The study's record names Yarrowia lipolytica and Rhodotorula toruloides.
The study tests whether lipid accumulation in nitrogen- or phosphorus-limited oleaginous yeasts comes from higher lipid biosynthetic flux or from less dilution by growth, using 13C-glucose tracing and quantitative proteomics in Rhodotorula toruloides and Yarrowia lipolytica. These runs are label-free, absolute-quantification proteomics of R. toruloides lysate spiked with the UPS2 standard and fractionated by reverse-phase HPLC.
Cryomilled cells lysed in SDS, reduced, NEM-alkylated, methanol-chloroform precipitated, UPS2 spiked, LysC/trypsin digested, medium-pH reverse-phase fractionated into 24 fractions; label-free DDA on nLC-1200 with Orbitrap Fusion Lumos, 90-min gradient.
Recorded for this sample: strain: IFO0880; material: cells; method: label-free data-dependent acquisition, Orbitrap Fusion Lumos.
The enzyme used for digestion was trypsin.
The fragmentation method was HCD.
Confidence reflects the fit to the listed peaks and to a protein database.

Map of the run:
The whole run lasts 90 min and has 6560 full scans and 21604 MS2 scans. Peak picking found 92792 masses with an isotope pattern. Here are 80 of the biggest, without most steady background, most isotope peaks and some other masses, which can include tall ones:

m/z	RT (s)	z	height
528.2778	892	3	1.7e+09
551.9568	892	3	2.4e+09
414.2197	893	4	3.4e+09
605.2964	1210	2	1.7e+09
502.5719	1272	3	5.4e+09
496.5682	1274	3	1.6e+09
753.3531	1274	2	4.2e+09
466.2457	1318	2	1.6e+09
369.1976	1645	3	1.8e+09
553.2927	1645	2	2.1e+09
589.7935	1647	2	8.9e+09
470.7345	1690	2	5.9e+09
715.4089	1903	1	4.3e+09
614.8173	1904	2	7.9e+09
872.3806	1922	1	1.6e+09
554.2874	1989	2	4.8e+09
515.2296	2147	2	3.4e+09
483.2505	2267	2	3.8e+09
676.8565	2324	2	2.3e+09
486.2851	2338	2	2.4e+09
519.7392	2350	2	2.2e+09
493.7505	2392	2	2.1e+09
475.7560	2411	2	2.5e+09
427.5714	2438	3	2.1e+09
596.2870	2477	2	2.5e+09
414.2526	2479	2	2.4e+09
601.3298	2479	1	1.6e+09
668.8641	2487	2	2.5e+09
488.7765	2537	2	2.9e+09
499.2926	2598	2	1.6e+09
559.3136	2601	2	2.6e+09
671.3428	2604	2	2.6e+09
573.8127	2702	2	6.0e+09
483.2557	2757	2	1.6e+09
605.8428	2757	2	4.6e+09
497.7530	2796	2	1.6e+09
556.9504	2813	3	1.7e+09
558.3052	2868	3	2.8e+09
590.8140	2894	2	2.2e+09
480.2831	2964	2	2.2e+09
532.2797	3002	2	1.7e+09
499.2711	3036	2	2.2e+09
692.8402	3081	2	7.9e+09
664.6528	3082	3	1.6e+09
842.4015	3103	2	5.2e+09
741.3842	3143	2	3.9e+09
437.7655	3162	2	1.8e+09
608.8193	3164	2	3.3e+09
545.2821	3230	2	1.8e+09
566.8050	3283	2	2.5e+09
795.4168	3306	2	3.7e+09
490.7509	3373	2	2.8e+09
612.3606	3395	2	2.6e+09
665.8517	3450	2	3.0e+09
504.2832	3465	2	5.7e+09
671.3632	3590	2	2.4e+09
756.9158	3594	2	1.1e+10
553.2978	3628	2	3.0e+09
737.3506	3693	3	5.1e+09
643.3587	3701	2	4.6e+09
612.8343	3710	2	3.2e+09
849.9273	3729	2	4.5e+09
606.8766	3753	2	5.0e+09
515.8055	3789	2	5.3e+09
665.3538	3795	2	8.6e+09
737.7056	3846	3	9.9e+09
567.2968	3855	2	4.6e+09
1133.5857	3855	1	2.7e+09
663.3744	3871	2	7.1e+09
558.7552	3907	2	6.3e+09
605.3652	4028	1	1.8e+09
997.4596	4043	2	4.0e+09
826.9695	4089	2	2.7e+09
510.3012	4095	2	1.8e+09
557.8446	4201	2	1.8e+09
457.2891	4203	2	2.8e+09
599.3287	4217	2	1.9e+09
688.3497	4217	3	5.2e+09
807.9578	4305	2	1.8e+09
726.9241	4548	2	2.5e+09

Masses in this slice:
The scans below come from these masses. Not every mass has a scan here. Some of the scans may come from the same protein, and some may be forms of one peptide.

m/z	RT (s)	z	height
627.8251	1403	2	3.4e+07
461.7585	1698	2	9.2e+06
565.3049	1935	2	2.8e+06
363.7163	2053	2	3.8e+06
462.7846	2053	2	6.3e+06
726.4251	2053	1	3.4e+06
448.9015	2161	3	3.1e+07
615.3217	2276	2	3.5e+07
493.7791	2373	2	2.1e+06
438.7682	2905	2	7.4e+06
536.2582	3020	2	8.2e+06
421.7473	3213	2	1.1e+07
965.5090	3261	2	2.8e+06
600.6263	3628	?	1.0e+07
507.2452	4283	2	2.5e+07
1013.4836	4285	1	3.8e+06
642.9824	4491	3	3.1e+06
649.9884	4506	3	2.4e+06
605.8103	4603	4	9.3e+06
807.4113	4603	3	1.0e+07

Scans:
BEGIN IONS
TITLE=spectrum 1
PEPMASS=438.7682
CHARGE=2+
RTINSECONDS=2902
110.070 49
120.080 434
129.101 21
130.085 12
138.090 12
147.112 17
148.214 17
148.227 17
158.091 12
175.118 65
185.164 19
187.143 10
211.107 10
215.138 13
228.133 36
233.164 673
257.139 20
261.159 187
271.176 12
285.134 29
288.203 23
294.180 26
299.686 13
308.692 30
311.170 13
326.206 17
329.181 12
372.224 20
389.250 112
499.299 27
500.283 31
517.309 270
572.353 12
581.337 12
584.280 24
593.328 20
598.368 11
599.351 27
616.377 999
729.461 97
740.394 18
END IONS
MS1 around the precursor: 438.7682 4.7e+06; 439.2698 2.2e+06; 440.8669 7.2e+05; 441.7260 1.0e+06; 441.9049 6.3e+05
Marked peaks:
m/z 120.080: F immonium
m/z 158.091: y1-NH3
m/z 175.118: y1
m/z 187.143: internal TI-CO
m/z 215.138: internal TI
m/z 228.133: internal VQ
m/z 233.164: a2
m/z 261.159: b2
m/z 271.176: y2-NH3
m/z 288.203: y2
m/z 299.686: y5-H2O^2
m/z 308.692: y5^2
m/z 311.170: internal VQT-H2O
m/z 329.181: internal VQT
m/z 372.224: y3-NH3
m/z 389.250: y3
m/z 499.299: y4-H2O
m/z 500.283: y4-NH3
m/z 517.309: y4
m/z 598.368: y5-H2O
m/z 599.351: y5-NH3
m/z 616.377: y5
m/z 729.461: y6
Top hit: FIVQTIR [0.99]
Protein: mannan endo-1,4-beta-mannosidase (FGENESH: predicted gene_14.27, A0A0K3CTR6)

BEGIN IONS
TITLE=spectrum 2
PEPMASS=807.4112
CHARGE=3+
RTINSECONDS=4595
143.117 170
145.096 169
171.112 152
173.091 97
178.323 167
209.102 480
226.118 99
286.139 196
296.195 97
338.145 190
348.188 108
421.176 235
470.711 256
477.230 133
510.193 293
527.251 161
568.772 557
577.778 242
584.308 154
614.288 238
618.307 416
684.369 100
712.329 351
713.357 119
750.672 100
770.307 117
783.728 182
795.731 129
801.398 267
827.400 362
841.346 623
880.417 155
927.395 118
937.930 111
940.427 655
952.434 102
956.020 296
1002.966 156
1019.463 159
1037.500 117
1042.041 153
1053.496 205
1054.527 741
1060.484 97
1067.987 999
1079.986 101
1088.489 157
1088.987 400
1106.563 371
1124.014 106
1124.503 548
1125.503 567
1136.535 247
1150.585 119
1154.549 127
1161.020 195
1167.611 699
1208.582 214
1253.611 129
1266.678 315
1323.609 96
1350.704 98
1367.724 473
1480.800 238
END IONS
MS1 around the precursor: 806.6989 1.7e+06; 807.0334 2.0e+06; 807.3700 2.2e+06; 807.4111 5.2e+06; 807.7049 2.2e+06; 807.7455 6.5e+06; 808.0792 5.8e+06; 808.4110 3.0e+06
Marked peaks:
m/z 143.117: internal AV-CO
m/z 171.112: internal AV
m/z 209.102: b2
m/z 338.145: b3
m/z 348.188: y3
m/z 421.176: b8^2
m/z 470.711: b9^2
m/z 477.230: y4
m/z 510.193: b5
m/z 527.251: b10^2
m/z 568.772: b11-H2O^2
m/z 577.778: b11^2
m/z 584.308: y10^2
m/z 614.288: y5
m/z 618.307: b12-H2O^2
m/z 684.369: y12^2
m/z 713.357: y6
m/z 770.307: b7
m/z 783.728: y21^3
m/z 827.400: y7
m/z 841.346: b8
m/z 956.020: y17^2
m/z 1037.500: y9-NH3
m/z 1042.041: y19^2
m/z 1053.496: b10
m/z 1054.527: y9
m/z 1106.563: y20^2
m/z 1136.535: b11-H2O
m/z 1150.585: y10-NH3
m/z 1154.549: b11
m/z 1167.611: y10
m/z 1253.611: b12
m/z 1266.678: y11
m/z 1350.704: y12-NH3
m/z 1367.724: y12
m/z 1480.800: y13
Top hit: AHEGDPYAVLTVLNLNVHESNK [0.99]
Protein: BY PROTMAP: gi|472587423|gb|EMS24922.1| protein bcp1 [Rhodosporidium toruloides NP11] gi|647401355|emb|CDR47529.1| RHTO0S14e04918g1_1 [Rhodosporidium toruloides] (FGENESH: predicted gene_2.700, A0A0K3CAV2)

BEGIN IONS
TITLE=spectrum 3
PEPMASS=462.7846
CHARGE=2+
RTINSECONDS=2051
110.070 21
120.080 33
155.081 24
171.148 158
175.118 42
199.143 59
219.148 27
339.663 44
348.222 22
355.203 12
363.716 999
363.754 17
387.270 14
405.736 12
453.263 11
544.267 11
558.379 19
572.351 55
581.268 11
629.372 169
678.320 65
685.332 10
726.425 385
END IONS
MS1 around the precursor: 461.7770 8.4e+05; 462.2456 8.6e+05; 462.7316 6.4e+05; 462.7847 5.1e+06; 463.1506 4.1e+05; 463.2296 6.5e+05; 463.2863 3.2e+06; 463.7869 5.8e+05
Marked peaks:
m/z 155.081: internal PG
m/z 171.148: a2
m/z 175.118: y1
m/z 199.143: b2
m/z 355.203: y7-NH3^2
m/z 363.716: y7^2
m/z 387.270: y3
m/z 572.351: y5
m/z 629.372: y6
m/z 726.425: y7
Top hit: VVPGGQIVR [0.99]
Protein: BY PROTMAP: gi|472582460|gb|EMS20146.1| amidohydrolase family protein [Rhodosporidium toruloides NP11] gi|647402412|emb|CDR48666.1| RHTO0S19e01992g1_1 [Rhodosporidium toruloides] (FGENESH: predicted gene_13.230, A0A0K3CLK1)

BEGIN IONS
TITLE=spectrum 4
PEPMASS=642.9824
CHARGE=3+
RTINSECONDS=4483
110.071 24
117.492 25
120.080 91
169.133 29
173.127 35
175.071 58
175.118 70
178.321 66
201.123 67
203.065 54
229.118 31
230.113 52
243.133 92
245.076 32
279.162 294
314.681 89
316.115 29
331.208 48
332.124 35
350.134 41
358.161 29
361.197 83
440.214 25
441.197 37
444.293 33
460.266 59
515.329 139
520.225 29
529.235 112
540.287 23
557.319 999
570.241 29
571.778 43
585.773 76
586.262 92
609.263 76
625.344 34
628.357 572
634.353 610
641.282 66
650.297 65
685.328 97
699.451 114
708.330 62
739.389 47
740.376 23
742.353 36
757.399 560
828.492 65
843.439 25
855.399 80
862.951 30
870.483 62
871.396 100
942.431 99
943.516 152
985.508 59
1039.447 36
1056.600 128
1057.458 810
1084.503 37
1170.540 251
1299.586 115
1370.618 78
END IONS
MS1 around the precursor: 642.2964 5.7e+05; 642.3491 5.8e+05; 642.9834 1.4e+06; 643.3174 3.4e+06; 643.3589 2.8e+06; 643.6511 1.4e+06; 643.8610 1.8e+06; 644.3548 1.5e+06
Marked peaks:
m/z 110.071: H immonium
m/z 120.080: F immonium
m/z 175.071: a2
m/z 175.118: y1
m/z 201.123: internal DL-CO
m/z 203.065: b2
m/z 229.118: internal DL
m/z 243.133: internal LE
m/z 279.162: y4^2
m/z 314.681: y5^2
m/z 316.115: internal EAD
m/z 332.124: b3-H2O
m/z 350.134: b3
m/z 358.161: internal DLE
m/z 361.197: y2
m/z 460.266: y3
m/z 520.225: b10-H2O^2
m/z 529.235: b10^2
m/z 540.287: y4-NH3
m/z 557.319: y4
m/z 585.773: b11^2
m/z 586.262: b5
m/z 628.357: y5
m/z 641.282: b12-H2O^2
m/z 650.297: b12^2
m/z 685.328: b6
m/z 739.389: y6-H2O
m/z 740.376: y6-NH3
m/z 742.353: b7
m/z 757.399: y6
m/z 862.951: y15^2
m/z 870.483: y7
m/z 871.396: b8
m/z 942.431: b9
m/z 985.508: y8
m/z 1039.447: b10-H2O
m/z 1057.458: b10
m/z 1170.540: b11
m/z 1299.586: b12
m/z 1370.618: b13
Top hit: DSFVHVGEADLEAPVWR [0.99]
Protein: Protein PBN1 (FGENESH: predicted gene_7.34, A0A0K3CFS3)
Further peaks fit a co-eluting peptide: QTIDEAIALGVR (2+), giving b2 230.113, y3 331.208, y4 444.293, y5 515.329, y7 699.451, y8 828.492, y9 943.516, y10 1056.600

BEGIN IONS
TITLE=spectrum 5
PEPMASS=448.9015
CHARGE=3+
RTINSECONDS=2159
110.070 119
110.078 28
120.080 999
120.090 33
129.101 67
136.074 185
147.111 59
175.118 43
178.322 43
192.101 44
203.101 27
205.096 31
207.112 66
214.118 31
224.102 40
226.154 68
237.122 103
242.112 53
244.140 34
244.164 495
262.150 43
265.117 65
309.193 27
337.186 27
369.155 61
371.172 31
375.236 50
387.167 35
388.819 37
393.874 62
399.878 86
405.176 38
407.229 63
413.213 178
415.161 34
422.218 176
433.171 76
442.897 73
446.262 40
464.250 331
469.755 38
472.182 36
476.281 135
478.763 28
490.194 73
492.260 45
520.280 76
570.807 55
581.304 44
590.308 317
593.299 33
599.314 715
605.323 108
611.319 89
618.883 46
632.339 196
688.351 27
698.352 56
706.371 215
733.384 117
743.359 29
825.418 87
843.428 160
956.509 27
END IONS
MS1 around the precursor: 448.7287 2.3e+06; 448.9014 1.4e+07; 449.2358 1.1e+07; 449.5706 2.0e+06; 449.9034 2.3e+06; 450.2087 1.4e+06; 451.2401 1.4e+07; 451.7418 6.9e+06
Marked peaks: none
Top hit: no confident match

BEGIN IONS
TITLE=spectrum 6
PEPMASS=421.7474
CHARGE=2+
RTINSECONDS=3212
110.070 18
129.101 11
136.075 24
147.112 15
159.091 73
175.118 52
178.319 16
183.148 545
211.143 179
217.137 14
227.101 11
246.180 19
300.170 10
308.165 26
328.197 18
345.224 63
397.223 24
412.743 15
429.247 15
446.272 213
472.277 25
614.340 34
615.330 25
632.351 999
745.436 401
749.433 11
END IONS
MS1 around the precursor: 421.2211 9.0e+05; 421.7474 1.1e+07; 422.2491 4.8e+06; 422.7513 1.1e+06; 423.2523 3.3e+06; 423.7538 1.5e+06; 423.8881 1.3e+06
Marked peaks: none
Top hit: unidentified

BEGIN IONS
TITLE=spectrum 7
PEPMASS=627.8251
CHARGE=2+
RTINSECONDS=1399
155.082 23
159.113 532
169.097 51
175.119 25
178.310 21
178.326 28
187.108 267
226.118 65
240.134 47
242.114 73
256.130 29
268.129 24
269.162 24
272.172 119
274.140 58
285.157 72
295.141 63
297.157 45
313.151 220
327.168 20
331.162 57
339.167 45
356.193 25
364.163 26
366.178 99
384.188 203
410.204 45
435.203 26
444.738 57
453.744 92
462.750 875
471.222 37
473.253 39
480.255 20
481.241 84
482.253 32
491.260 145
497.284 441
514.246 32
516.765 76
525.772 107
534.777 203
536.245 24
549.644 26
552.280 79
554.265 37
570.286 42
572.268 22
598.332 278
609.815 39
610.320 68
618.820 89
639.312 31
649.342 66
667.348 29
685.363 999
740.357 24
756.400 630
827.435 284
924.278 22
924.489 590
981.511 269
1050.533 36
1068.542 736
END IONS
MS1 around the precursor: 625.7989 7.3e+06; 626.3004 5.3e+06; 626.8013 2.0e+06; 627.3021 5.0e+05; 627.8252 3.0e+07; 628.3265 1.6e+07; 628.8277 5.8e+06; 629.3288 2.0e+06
Marked peaks:
m/z 155.082: internal GP
m/z 159.113: a2
m/z 169.097: b2-H2O
m/z 175.119: y1
m/z 187.108: b2
m/z 226.118: internal PQ
m/z 240.134: internal PAA
m/z 242.114: internal SGP
m/z 256.130: b3-H2O
m/z 272.172: y2
m/z 274.140: b3
m/z 297.157: internal GPAA
m/z 313.151: b4-H2O
m/z 327.168: internal TPQ
m/z 331.162: b4
m/z 410.204: b5-H2O
m/z 453.744: y9-H2O^2
m/z 462.750: y9^2
m/z 480.255: y4-NH3
m/z 481.241: b6-H2O
m/z 482.253: y10-H2O^2
m/z 491.260: y10^2
m/z 497.284: y4
m/z 525.772: y11-H2O^2
m/z 534.777: y11^2
m/z 552.280: b7-H2O
m/z 570.286: b7
m/z 598.332: y5
m/z 618.820: prec-H2O^2
m/z 639.312: b8-H2O
m/z 667.348: y6-H2O
m/z 685.363: y6
m/z 740.357: b9-H2O
m/z 756.400: y7
m/z 827.435: y8
m/z 924.489: y9
m/z 981.511: y10
m/z 1050.533: y11-H2O
m/z 1068.542: y11
Top hit: SVSGPAASTPQPR [0.99]
Protein: General negative regulator of transcription subunit (FGENESH: predicted gene_6.469, A0A0K3CKE2)

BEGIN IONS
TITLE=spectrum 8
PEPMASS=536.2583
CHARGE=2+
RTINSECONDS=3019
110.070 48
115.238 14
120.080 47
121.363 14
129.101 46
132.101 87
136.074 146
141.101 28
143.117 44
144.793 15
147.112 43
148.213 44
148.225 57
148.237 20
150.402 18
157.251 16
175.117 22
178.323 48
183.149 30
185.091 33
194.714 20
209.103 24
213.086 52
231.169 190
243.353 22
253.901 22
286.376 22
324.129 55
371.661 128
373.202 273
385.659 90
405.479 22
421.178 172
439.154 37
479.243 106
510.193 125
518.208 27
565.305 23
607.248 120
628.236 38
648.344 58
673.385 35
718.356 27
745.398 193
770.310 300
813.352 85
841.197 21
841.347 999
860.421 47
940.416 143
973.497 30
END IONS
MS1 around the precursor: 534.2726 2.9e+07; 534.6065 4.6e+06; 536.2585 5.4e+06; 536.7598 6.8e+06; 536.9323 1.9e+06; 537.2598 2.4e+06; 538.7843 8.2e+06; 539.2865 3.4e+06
Compared with scan 2, the neutral mass is about 1348.71 Da lighter. Shared peaks include scan 2's b2, b5, b7, b8 and b8^2.
Marked peaks:
m/z 110.070: H immonium
m/z 132.101: y1
m/z 136.074: Y immonium
m/z 185.091: internal DP-CO
m/z 209.103: b2
m/z 213.086: internal DP
m/z 231.169: y2
m/z 324.129: internal HEG
m/z 385.659: b7^2
m/z 421.178: b8^2
m/z 439.154: internal HEGD
m/z 510.193: b5
m/z 607.248: b6
m/z 770.310: b7
m/z 813.352: a8
m/z 841.347: b8
m/z 940.416: b9
Top hit: AHEGDPYAVL [0.99]
Protein: BY PROTMAP: gi|472587423|gb|EMS24922.1| protein bcp1 [Rhodosporidium toruloides NP11] gi|647401355|emb|CDR47529.1| RHTO0S14e04918g1_1 [Rhodosporidium toruloides] (FGENESH: predicted gene_2.700, A0A0K3CAV2)

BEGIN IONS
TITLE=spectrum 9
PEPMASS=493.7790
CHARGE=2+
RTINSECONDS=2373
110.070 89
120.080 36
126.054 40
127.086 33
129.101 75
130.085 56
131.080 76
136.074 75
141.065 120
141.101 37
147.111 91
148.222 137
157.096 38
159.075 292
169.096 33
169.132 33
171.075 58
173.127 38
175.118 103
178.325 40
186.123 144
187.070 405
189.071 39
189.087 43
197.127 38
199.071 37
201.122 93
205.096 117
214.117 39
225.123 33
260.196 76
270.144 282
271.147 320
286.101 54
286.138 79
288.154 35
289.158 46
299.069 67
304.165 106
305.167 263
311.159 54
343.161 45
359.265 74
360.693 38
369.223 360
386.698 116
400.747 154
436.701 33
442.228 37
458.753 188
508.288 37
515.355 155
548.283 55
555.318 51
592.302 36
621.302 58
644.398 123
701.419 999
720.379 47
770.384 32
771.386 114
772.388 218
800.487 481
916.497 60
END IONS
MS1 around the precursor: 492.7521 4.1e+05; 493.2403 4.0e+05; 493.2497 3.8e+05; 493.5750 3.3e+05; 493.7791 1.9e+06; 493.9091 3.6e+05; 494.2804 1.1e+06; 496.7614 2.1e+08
Marked peaks:
m/z 129.101: y1-H2O
m/z 130.085: y1-NH3
m/z 147.111: y1
m/z 157.096: internal VG
m/z 159.075: a2
m/z 187.070: b2
m/z 260.196: y2
m/z 286.138: b3
m/z 343.161: b4
m/z 359.265: y3
m/z 400.747: y8^2
m/z 515.355: y5
m/z 644.398: y6
m/z 701.419: y7
m/z 800.487: y8
Top hit: GEVGEGVVLK [0.99]
Protein: BY PROTMAP: gi|472583803|gb|EMS21427.1| glycoside hydrolase family 5 protein [Rhodosporidium toruloides NP11] gi|647402220|emb|CDR48502.1| RHTO0S18e01464g1_1 [Rhodosporidium toruloides] (FGENESH: predicted gene_4.74, A0A0K3CCY2)

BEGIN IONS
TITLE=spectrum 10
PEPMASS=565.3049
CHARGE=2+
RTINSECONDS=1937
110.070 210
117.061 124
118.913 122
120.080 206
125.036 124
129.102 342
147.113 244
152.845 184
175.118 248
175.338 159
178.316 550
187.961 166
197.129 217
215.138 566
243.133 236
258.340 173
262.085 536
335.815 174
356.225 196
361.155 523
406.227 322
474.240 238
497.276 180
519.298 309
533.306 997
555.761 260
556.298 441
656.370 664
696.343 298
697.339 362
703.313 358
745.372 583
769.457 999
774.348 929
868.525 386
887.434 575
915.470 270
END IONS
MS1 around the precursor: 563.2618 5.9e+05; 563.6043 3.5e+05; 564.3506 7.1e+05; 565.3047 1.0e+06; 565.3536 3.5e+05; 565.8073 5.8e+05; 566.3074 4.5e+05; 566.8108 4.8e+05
Marked peaks:
m/z 110.070: H immonium
m/z 129.102: y1-H2O
m/z 147.113: y1
m/z 262.085: b2
m/z 361.155: b3
m/z 406.227: y4
m/z 474.240: b4
m/z 533.306: prec-CH4SO^2
m/z 556.298: prec-H2O^2
m/z 656.370: y6
m/z 769.457: y7
m/z 868.525: y8
Top hit: M(ox)NVLHITGTK [0.99]
Protein: Folylpolyglutamate synthase (AAT19DRAFT_14803, A0A2T0A8V6)

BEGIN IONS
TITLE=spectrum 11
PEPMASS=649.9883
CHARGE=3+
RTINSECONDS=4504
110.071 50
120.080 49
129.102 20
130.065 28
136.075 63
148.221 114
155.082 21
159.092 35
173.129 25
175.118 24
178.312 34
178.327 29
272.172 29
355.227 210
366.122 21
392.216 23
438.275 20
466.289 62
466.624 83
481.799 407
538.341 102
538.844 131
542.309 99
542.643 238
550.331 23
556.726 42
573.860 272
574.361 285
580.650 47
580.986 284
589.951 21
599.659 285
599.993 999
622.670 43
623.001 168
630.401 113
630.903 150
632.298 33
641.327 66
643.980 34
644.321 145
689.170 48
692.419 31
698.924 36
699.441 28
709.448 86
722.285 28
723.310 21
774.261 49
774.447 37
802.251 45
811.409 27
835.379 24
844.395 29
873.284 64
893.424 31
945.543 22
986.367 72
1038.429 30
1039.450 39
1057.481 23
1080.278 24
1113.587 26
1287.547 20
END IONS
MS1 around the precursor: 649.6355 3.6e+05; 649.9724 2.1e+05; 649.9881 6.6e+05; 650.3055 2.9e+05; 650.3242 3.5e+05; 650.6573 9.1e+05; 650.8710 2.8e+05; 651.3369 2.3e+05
Marked peaks:
m/z 110.071: H immonium
m/z 175.118: y1
m/z 272.172: y2
m/z 355.227: y6^2
m/z 481.799: y9^2
m/z 538.341: y10^2
m/z 538.844: y10^2 M+1
m/z 542.309: y14^3
m/z 573.860: y11^2
m/z 574.361: y11^2 M+1
m/z 580.650: y15^3
m/z 599.659: y16^3
m/z 630.401: y12^2
m/z 630.903: y12^2 M+1
m/z 643.980: prec-H2O^3
m/z 689.170: b5
m/z 692.419: y6-NH3
m/z 698.924: y13^2
m/z 709.448: y6
m/z 802.251: b6
m/z 873.284: b7
m/z 986.367: b8
Top hit: C(triox)GDC(nem)HIALPGVPALRPR [0.85]
Protein: 60S ribosomal protein l34 (FGENESH: predicted gene_1.465, A0A061AUV7)

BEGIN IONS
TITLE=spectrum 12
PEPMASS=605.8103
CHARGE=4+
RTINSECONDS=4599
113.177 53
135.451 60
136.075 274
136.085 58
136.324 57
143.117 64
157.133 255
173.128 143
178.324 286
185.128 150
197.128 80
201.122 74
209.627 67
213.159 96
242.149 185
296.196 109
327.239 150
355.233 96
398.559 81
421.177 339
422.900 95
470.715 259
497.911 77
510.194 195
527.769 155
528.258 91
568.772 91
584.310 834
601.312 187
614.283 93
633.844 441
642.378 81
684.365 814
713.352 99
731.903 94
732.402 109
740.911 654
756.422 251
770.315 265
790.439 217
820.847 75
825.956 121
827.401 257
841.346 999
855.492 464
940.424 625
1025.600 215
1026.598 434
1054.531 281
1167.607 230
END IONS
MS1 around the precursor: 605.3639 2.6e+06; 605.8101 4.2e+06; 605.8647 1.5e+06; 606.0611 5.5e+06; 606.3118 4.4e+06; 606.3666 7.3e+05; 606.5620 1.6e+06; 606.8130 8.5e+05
The same neutral mass as scan 2, at another charge and at about the same time. Shared peaks include that scan's b9^2, y5, y6, y7, y9, y10, y10^2 and y12^2.
Marked peaks:
m/z 136.075: Y immonium
m/z 173.128: internal TV-CO
m/z 201.122: internal TV
m/z 213.159: internal VL
m/z 421.177: b8^2
m/z 422.900: y11^3
m/z 470.715: b9^2
m/z 510.194: b5
m/z 527.769: y9^2
m/z 568.772: b11-H2O^2
m/z 584.310: y10^2
m/z 601.312: prec-H2O^4
m/z 614.283: y5
m/z 633.844: y11^2
m/z 684.365: y12^2
m/z 713.352: y6
m/z 731.903: y13-H2O^2
m/z 732.402: y13-NH3^2
m/z 740.911: y13^2
m/z 770.315: b7
m/z 790.439: y14^2
m/z 825.956: y15^2
m/z 827.401: y7
m/z 841.346: b8
m/z 940.424: b9
m/z 1054.531: y9
m/z 1167.607: y10
Top hit: AHEGDPYAVLTVLNLNVHESNK [0.99]
Protein: BY PROTMAP: gi|472587423|gb|EMS24922.1| protein bcp1 [Rhodosporidium toruloides NP11] gi|647401355|emb|CDR47529.1| RHTO0S14e04918g1_1 [Rhodosporidium toruloides] (FGENESH: predicted gene_2.700, A0A0K3CAV2)
Further peaks fit a co-eluting peptide: ALGIVNPLDGIK (2+), giving b2 185.128, b3 242.149, b4 355.233, y6 642.378, y7 756.422, y8 855.492, y10 1025.600

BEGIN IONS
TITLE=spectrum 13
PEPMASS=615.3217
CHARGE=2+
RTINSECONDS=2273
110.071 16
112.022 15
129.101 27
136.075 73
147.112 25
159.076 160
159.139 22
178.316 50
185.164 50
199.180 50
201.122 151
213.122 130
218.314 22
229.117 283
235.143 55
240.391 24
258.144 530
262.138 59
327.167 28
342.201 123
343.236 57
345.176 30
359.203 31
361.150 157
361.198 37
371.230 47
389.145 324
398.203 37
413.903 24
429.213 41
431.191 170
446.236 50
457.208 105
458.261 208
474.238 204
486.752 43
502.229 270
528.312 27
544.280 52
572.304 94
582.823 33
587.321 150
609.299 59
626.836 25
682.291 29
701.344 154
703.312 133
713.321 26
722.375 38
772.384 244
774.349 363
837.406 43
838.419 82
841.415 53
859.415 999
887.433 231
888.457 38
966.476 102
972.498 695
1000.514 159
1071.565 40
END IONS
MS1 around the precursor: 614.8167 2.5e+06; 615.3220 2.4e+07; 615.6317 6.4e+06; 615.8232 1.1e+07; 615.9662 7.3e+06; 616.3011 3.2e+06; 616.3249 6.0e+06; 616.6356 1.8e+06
Marked peaks:
m/z 129.101: y1-H2O
m/z 147.112: y1
m/z 159.076: b2
m/z 201.122: internal IS
m/z 258.144: b3
m/z 262.138: y2
m/z 343.236: a4
m/z 371.230: b4
m/z 458.261: b5
m/z 486.752: y9^2
m/z 572.304: y5
m/z 701.344: y6
m/z 772.384: b8
m/z 859.415: y8
m/z 972.498: y9
m/z 1071.565: y10
Top hit: TGVISAENPVDK [0.99]
Protein: Proteophosphoglycan ppg4 (FGENESH: predicted gene_3.516, A0A0K3C8X5)
Further peaks fit a co-eluting peptide: VEIIANDQGNR (2+), giving b2 229.117, b3 342.201, y4 474.238, y6 703.312, y7 774.349, y8 887.433, y9 1000.514

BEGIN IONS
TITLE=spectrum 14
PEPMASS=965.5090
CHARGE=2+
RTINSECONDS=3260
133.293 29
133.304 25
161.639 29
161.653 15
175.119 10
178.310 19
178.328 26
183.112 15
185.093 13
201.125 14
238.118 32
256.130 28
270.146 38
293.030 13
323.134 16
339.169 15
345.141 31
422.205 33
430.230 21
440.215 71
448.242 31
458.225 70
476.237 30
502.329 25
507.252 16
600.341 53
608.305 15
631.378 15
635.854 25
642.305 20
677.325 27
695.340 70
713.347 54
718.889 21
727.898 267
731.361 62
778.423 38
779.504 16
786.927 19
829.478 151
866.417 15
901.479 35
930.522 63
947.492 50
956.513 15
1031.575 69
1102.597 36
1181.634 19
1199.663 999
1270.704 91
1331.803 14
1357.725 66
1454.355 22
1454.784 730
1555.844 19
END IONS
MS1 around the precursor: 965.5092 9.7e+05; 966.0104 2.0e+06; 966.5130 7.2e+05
Marked peaks:
m/z 175.119: y1
m/z 183.112: b2-H2O
m/z 185.093: internal PS
m/z 201.125: b2
m/z 238.118: internal PSA-H2O
m/z 256.130: internal PSA
m/z 270.146: b3-H2O
m/z 448.242: a5
m/z 458.225: b5-H2O
m/z 476.237: b5
m/z 502.329: y4
m/z 600.341: y11^2
m/z 631.378: y5
m/z 635.854: y12^2
m/z 642.305: b7-H2O
m/z 713.347: b8-H2O
m/z 718.889: y14-H2O^2
m/z 727.898: y14^2
m/z 731.361: b8
m/z 778.423: y15^2
m/z 829.478: y7
m/z 930.522: y8
m/z 956.513: prec-H2O^2
m/z 1031.575: y9
m/z 1102.597: y10
m/z 1181.634: y11-H2O
m/z 1199.663: y11
m/z 1270.704: y12
m/z 1357.725: y13
m/z 1454.784: y14
m/z 1555.844: y15
Top hit: LSSSTPSAPATTPTETLIR [0.99]
Protein: BY PROTMAP: gi|472588705|gb|EMS26177.1| Cohesin loading factor [Rhodosporidium toruloides NP11] gi|647396495|emb|CDR38754.1| RHTO0S03e12904g1_1 [Rhodosporidium toruloides] (FGENESH: predicted gene_17.14, A0A0K3CS24)

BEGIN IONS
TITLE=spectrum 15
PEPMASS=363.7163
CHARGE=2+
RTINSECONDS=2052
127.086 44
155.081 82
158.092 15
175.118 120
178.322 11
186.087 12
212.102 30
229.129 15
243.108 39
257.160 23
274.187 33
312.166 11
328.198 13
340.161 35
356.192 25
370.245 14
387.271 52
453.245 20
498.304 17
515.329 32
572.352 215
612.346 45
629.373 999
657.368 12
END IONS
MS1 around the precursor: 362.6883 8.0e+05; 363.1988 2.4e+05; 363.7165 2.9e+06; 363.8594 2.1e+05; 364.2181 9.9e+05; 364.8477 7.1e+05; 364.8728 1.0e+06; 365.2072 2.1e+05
Against scan 3, the neutral mass is about 198.14 Da lighter. The two peak together, so the shorter may have broken off the longer in the ion source. Recurring here: that scan's y1, y3, y5 and y6.
Marked peaks:
m/z 127.086: a2
m/z 155.081: b2
m/z 158.092: y1-NH3
m/z 175.118: y1
m/z 186.087: internal GQ
m/z 212.102: b3
m/z 243.108: internal GGQ
m/z 257.160: y2-NH3
m/z 274.187: y2
m/z 312.166: a4
m/z 340.161: b4
m/z 356.192: internal GGQI
m/z 370.245: y3-NH3
m/z 387.271: y3
m/z 453.245: b5
m/z 498.304: y4-NH3
m/z 515.329: y4
m/z 572.352: y5
m/z 612.346: y6-NH3
m/z 629.373: y6
Top hit: PGGQIVR [0.99]
Protein: BY PROTMAP: gi|472582460|gb|EMS20146.1| amidohydrolase family protein [Rhodosporidium toruloides NP11] gi|647402412|emb|CDR48666.1| RHTO0S19e01992g1_1 [Rhodosporidium toruloides] (FGENESH: predicted gene_13.230, A0A0K3CLK1)

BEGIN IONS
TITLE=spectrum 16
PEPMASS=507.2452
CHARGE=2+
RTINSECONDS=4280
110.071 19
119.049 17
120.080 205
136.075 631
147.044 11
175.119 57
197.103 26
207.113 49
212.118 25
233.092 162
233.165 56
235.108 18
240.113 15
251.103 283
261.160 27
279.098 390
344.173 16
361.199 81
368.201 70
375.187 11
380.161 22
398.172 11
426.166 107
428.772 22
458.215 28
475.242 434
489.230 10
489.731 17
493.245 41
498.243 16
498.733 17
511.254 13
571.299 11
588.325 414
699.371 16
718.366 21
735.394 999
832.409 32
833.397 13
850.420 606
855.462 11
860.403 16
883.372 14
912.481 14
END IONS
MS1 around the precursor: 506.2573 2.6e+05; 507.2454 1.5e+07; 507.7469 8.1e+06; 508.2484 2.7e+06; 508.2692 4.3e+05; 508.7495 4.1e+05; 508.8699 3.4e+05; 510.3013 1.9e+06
Marked peaks:
m/z 120.080: F immonium
m/z 136.075: Y immonium
m/z 175.119: y1
m/z 233.165: internal FL-CO
m/z 251.103: a2
m/z 261.160: internal FL
m/z 279.098: b2
m/z 344.173: y2-NH3
m/z 361.199: y2
m/z 368.201: y5^2
m/z 398.172: a3
m/z 426.166: b3
m/z 458.215: y3-NH3
m/z 475.242: y3
m/z 498.243: prec-H2O^2
m/z 498.733: prec-NH3^2
m/z 571.299: y4-NH3
m/z 588.325: y4
m/z 718.366: y5-NH3
m/z 735.394: y5
m/z 832.409: y6-H2O
m/z 833.397: y6-NH3
m/z 850.420: y6
Top hit: YDFLNWR [0.99]
Protein: mannan endo-1,4-beta-mannosidase (FGENESH: predicted gene_14.27, A0A0K3CTR6)

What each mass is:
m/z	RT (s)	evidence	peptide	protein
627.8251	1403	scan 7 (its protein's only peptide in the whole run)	SVSGPAASTPQPR	General negative regulator of transcription subunit (A0A0K3CKE2) (rests on one peptide)
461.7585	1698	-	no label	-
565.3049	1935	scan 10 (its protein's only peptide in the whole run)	M(ox)NVLHITGTK	Folylpolyglutamate synthase (A0A2T0A8V6) (rests on one peptide)
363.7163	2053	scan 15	PGGQIVR	BY PROTMAP: gi|472582460|gb|EMS20146.1| amidohydrolase family protein [Rhodosporidium toruloides NP11] gi|647402412|emb|CDR48666.1| RHTO0S19e01992g1_1 [Rhodosporidium toruloides] (A0A0K3CLK1)
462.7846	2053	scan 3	VVPGGQIVR	BY PROTMAP: gi|472582460|gb|EMS20146.1| amidohydrolase family protein [Rhodosporidium toruloides NP11] gi|647402412|emb|CDR48666.1| RHTO0S19e01992g1_1 [Rhodosporidium toruloides] (A0A0K3CLK1)
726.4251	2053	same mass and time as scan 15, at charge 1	PGGQIVR	BY PROTMAP: gi|472582460|gb|EMS20146.1| amidohydrolase family protein [Rhodosporidium toruloides NP11] gi|647402412|emb|CDR48666.1| RHTO0S19e01992g1_1 [Rhodosporidium toruloides] (A0A0K3CLK1)
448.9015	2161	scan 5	no label	-
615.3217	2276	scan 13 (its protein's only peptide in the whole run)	TGVISAENPVDK	Proteophosphoglycan ppg4 (A0A0K3C8X5) (rests on one peptide)
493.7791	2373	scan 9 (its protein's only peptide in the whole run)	GEVGEGVVLK	BY PROTMAP: gi|472583803|gb|EMS21427.1| glycoside hydrolase family 5 protein [Rhodosporidium toruloides NP11] gi|647402220|emb|CDR48502.1| RHTO0S18e01464g1_1 [Rhodosporidium toruloides] (A0A0K3CCY2) (rests on one peptide)
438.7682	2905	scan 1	FIVQTIR	mannan endo-1,4-beta-mannosidase (A0A0K3CTR6)
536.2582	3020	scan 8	AHEGDPYAVL	BY PROTMAP: gi|472587423|gb|EMS24922.1| protein bcp1 [Rhodosporidium toruloides NP11] gi|647401355|emb|CDR47529.1| RHTO0S14e04918g1_1 [Rhodosporidium toruloides] (A0A0K3CAV2)
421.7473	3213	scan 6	no label	-
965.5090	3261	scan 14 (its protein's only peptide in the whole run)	LSSSTPSAPATTPTETLIR	BY PROTMAP: gi|472588705|gb|EMS26177.1| Cohesin loading factor [Rhodosporidium toruloides NP11] gi|647396495|emb|CDR38754.1| RHTO0S03e12904g1_1 [Rhodosporidium toruloides] (A0A0K3CS24) (rests on one peptide)
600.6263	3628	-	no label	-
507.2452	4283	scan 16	YDFLNWR	mannan endo-1,4-beta-mannosidase (A0A0K3CTR6)
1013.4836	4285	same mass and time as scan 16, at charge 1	YDFLNWR	mannan endo-1,4-beta-mannosidase (A0A0K3CTR6)
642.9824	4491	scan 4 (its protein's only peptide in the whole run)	DSFVHVGEADLEAPVWR	Protein PBN1 (A0A0K3CFS3) (rests on one peptide)
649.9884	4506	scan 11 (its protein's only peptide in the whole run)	C(triox)GDC(nem)HIALPGVPALRPR	60S ribosomal protein l34 (A0A061AUV7) (rests on one peptide)
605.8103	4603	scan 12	AHEGDPYAVLTVLNLNVHESNK	BY PROTMAP: gi|472587423|gb|EMS24922.1| protein bcp1 [Rhodosporidium toruloides NP11] gi|647401355|emb|CDR47529.1| RHTO0S14e04918g1_1 [Rhodosporidium toruloides] (A0A0K3CAV2)
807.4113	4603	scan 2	AHEGDPYAVLTVLNLNVHESNK	BY PROTMAP: gi|472587423|gb|EMS24922.1| protein bcp1 [Rhodosporidium toruloides NP11] gi|647401355|emb|CDR47529.1| RHTO0S14e04918g1_1 [Rhodosporidium toruloides] (A0A0K3CAV2)

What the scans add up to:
- Scans 1 and 16: 2 peptides of mannan endo-1,4-beta-mannosidase (FGENESH: predicted gene_14.27, A0A0K3CTR6). These scans cover residues 262-268 and 340-346 of its 506 residues.
- Scans 2, 8 and 12: 2 peptides of BY PROTMAP: gi|472587423|gb|EMS24922.1| protein bcp1 [Rhodosporidium toruloides NP11] gi|647401355|emb|CDR47529.1| RHTO0S14e04918g1_1 [Rhodosporidium toruloides] (FGENESH: predicted gene_2.700, A0A0K3CAV2). These scans cover residues 113-134 of its 341 residues.
- Scans 3 and 15: 2 peptides of BY PROTMAP: gi|472582460|gb|EMS20146.1| amidohydrolase family protein [Rhodosporidium toruloides NP11] gi|647402412|emb|CDR48666.1| RHTO0S19e01992g1_1 [Rhodosporidium toruloides] (FGENESH: predicted gene_13.230, A0A0K3CLK1). These scans cover residues 255-263 of its 660 residues.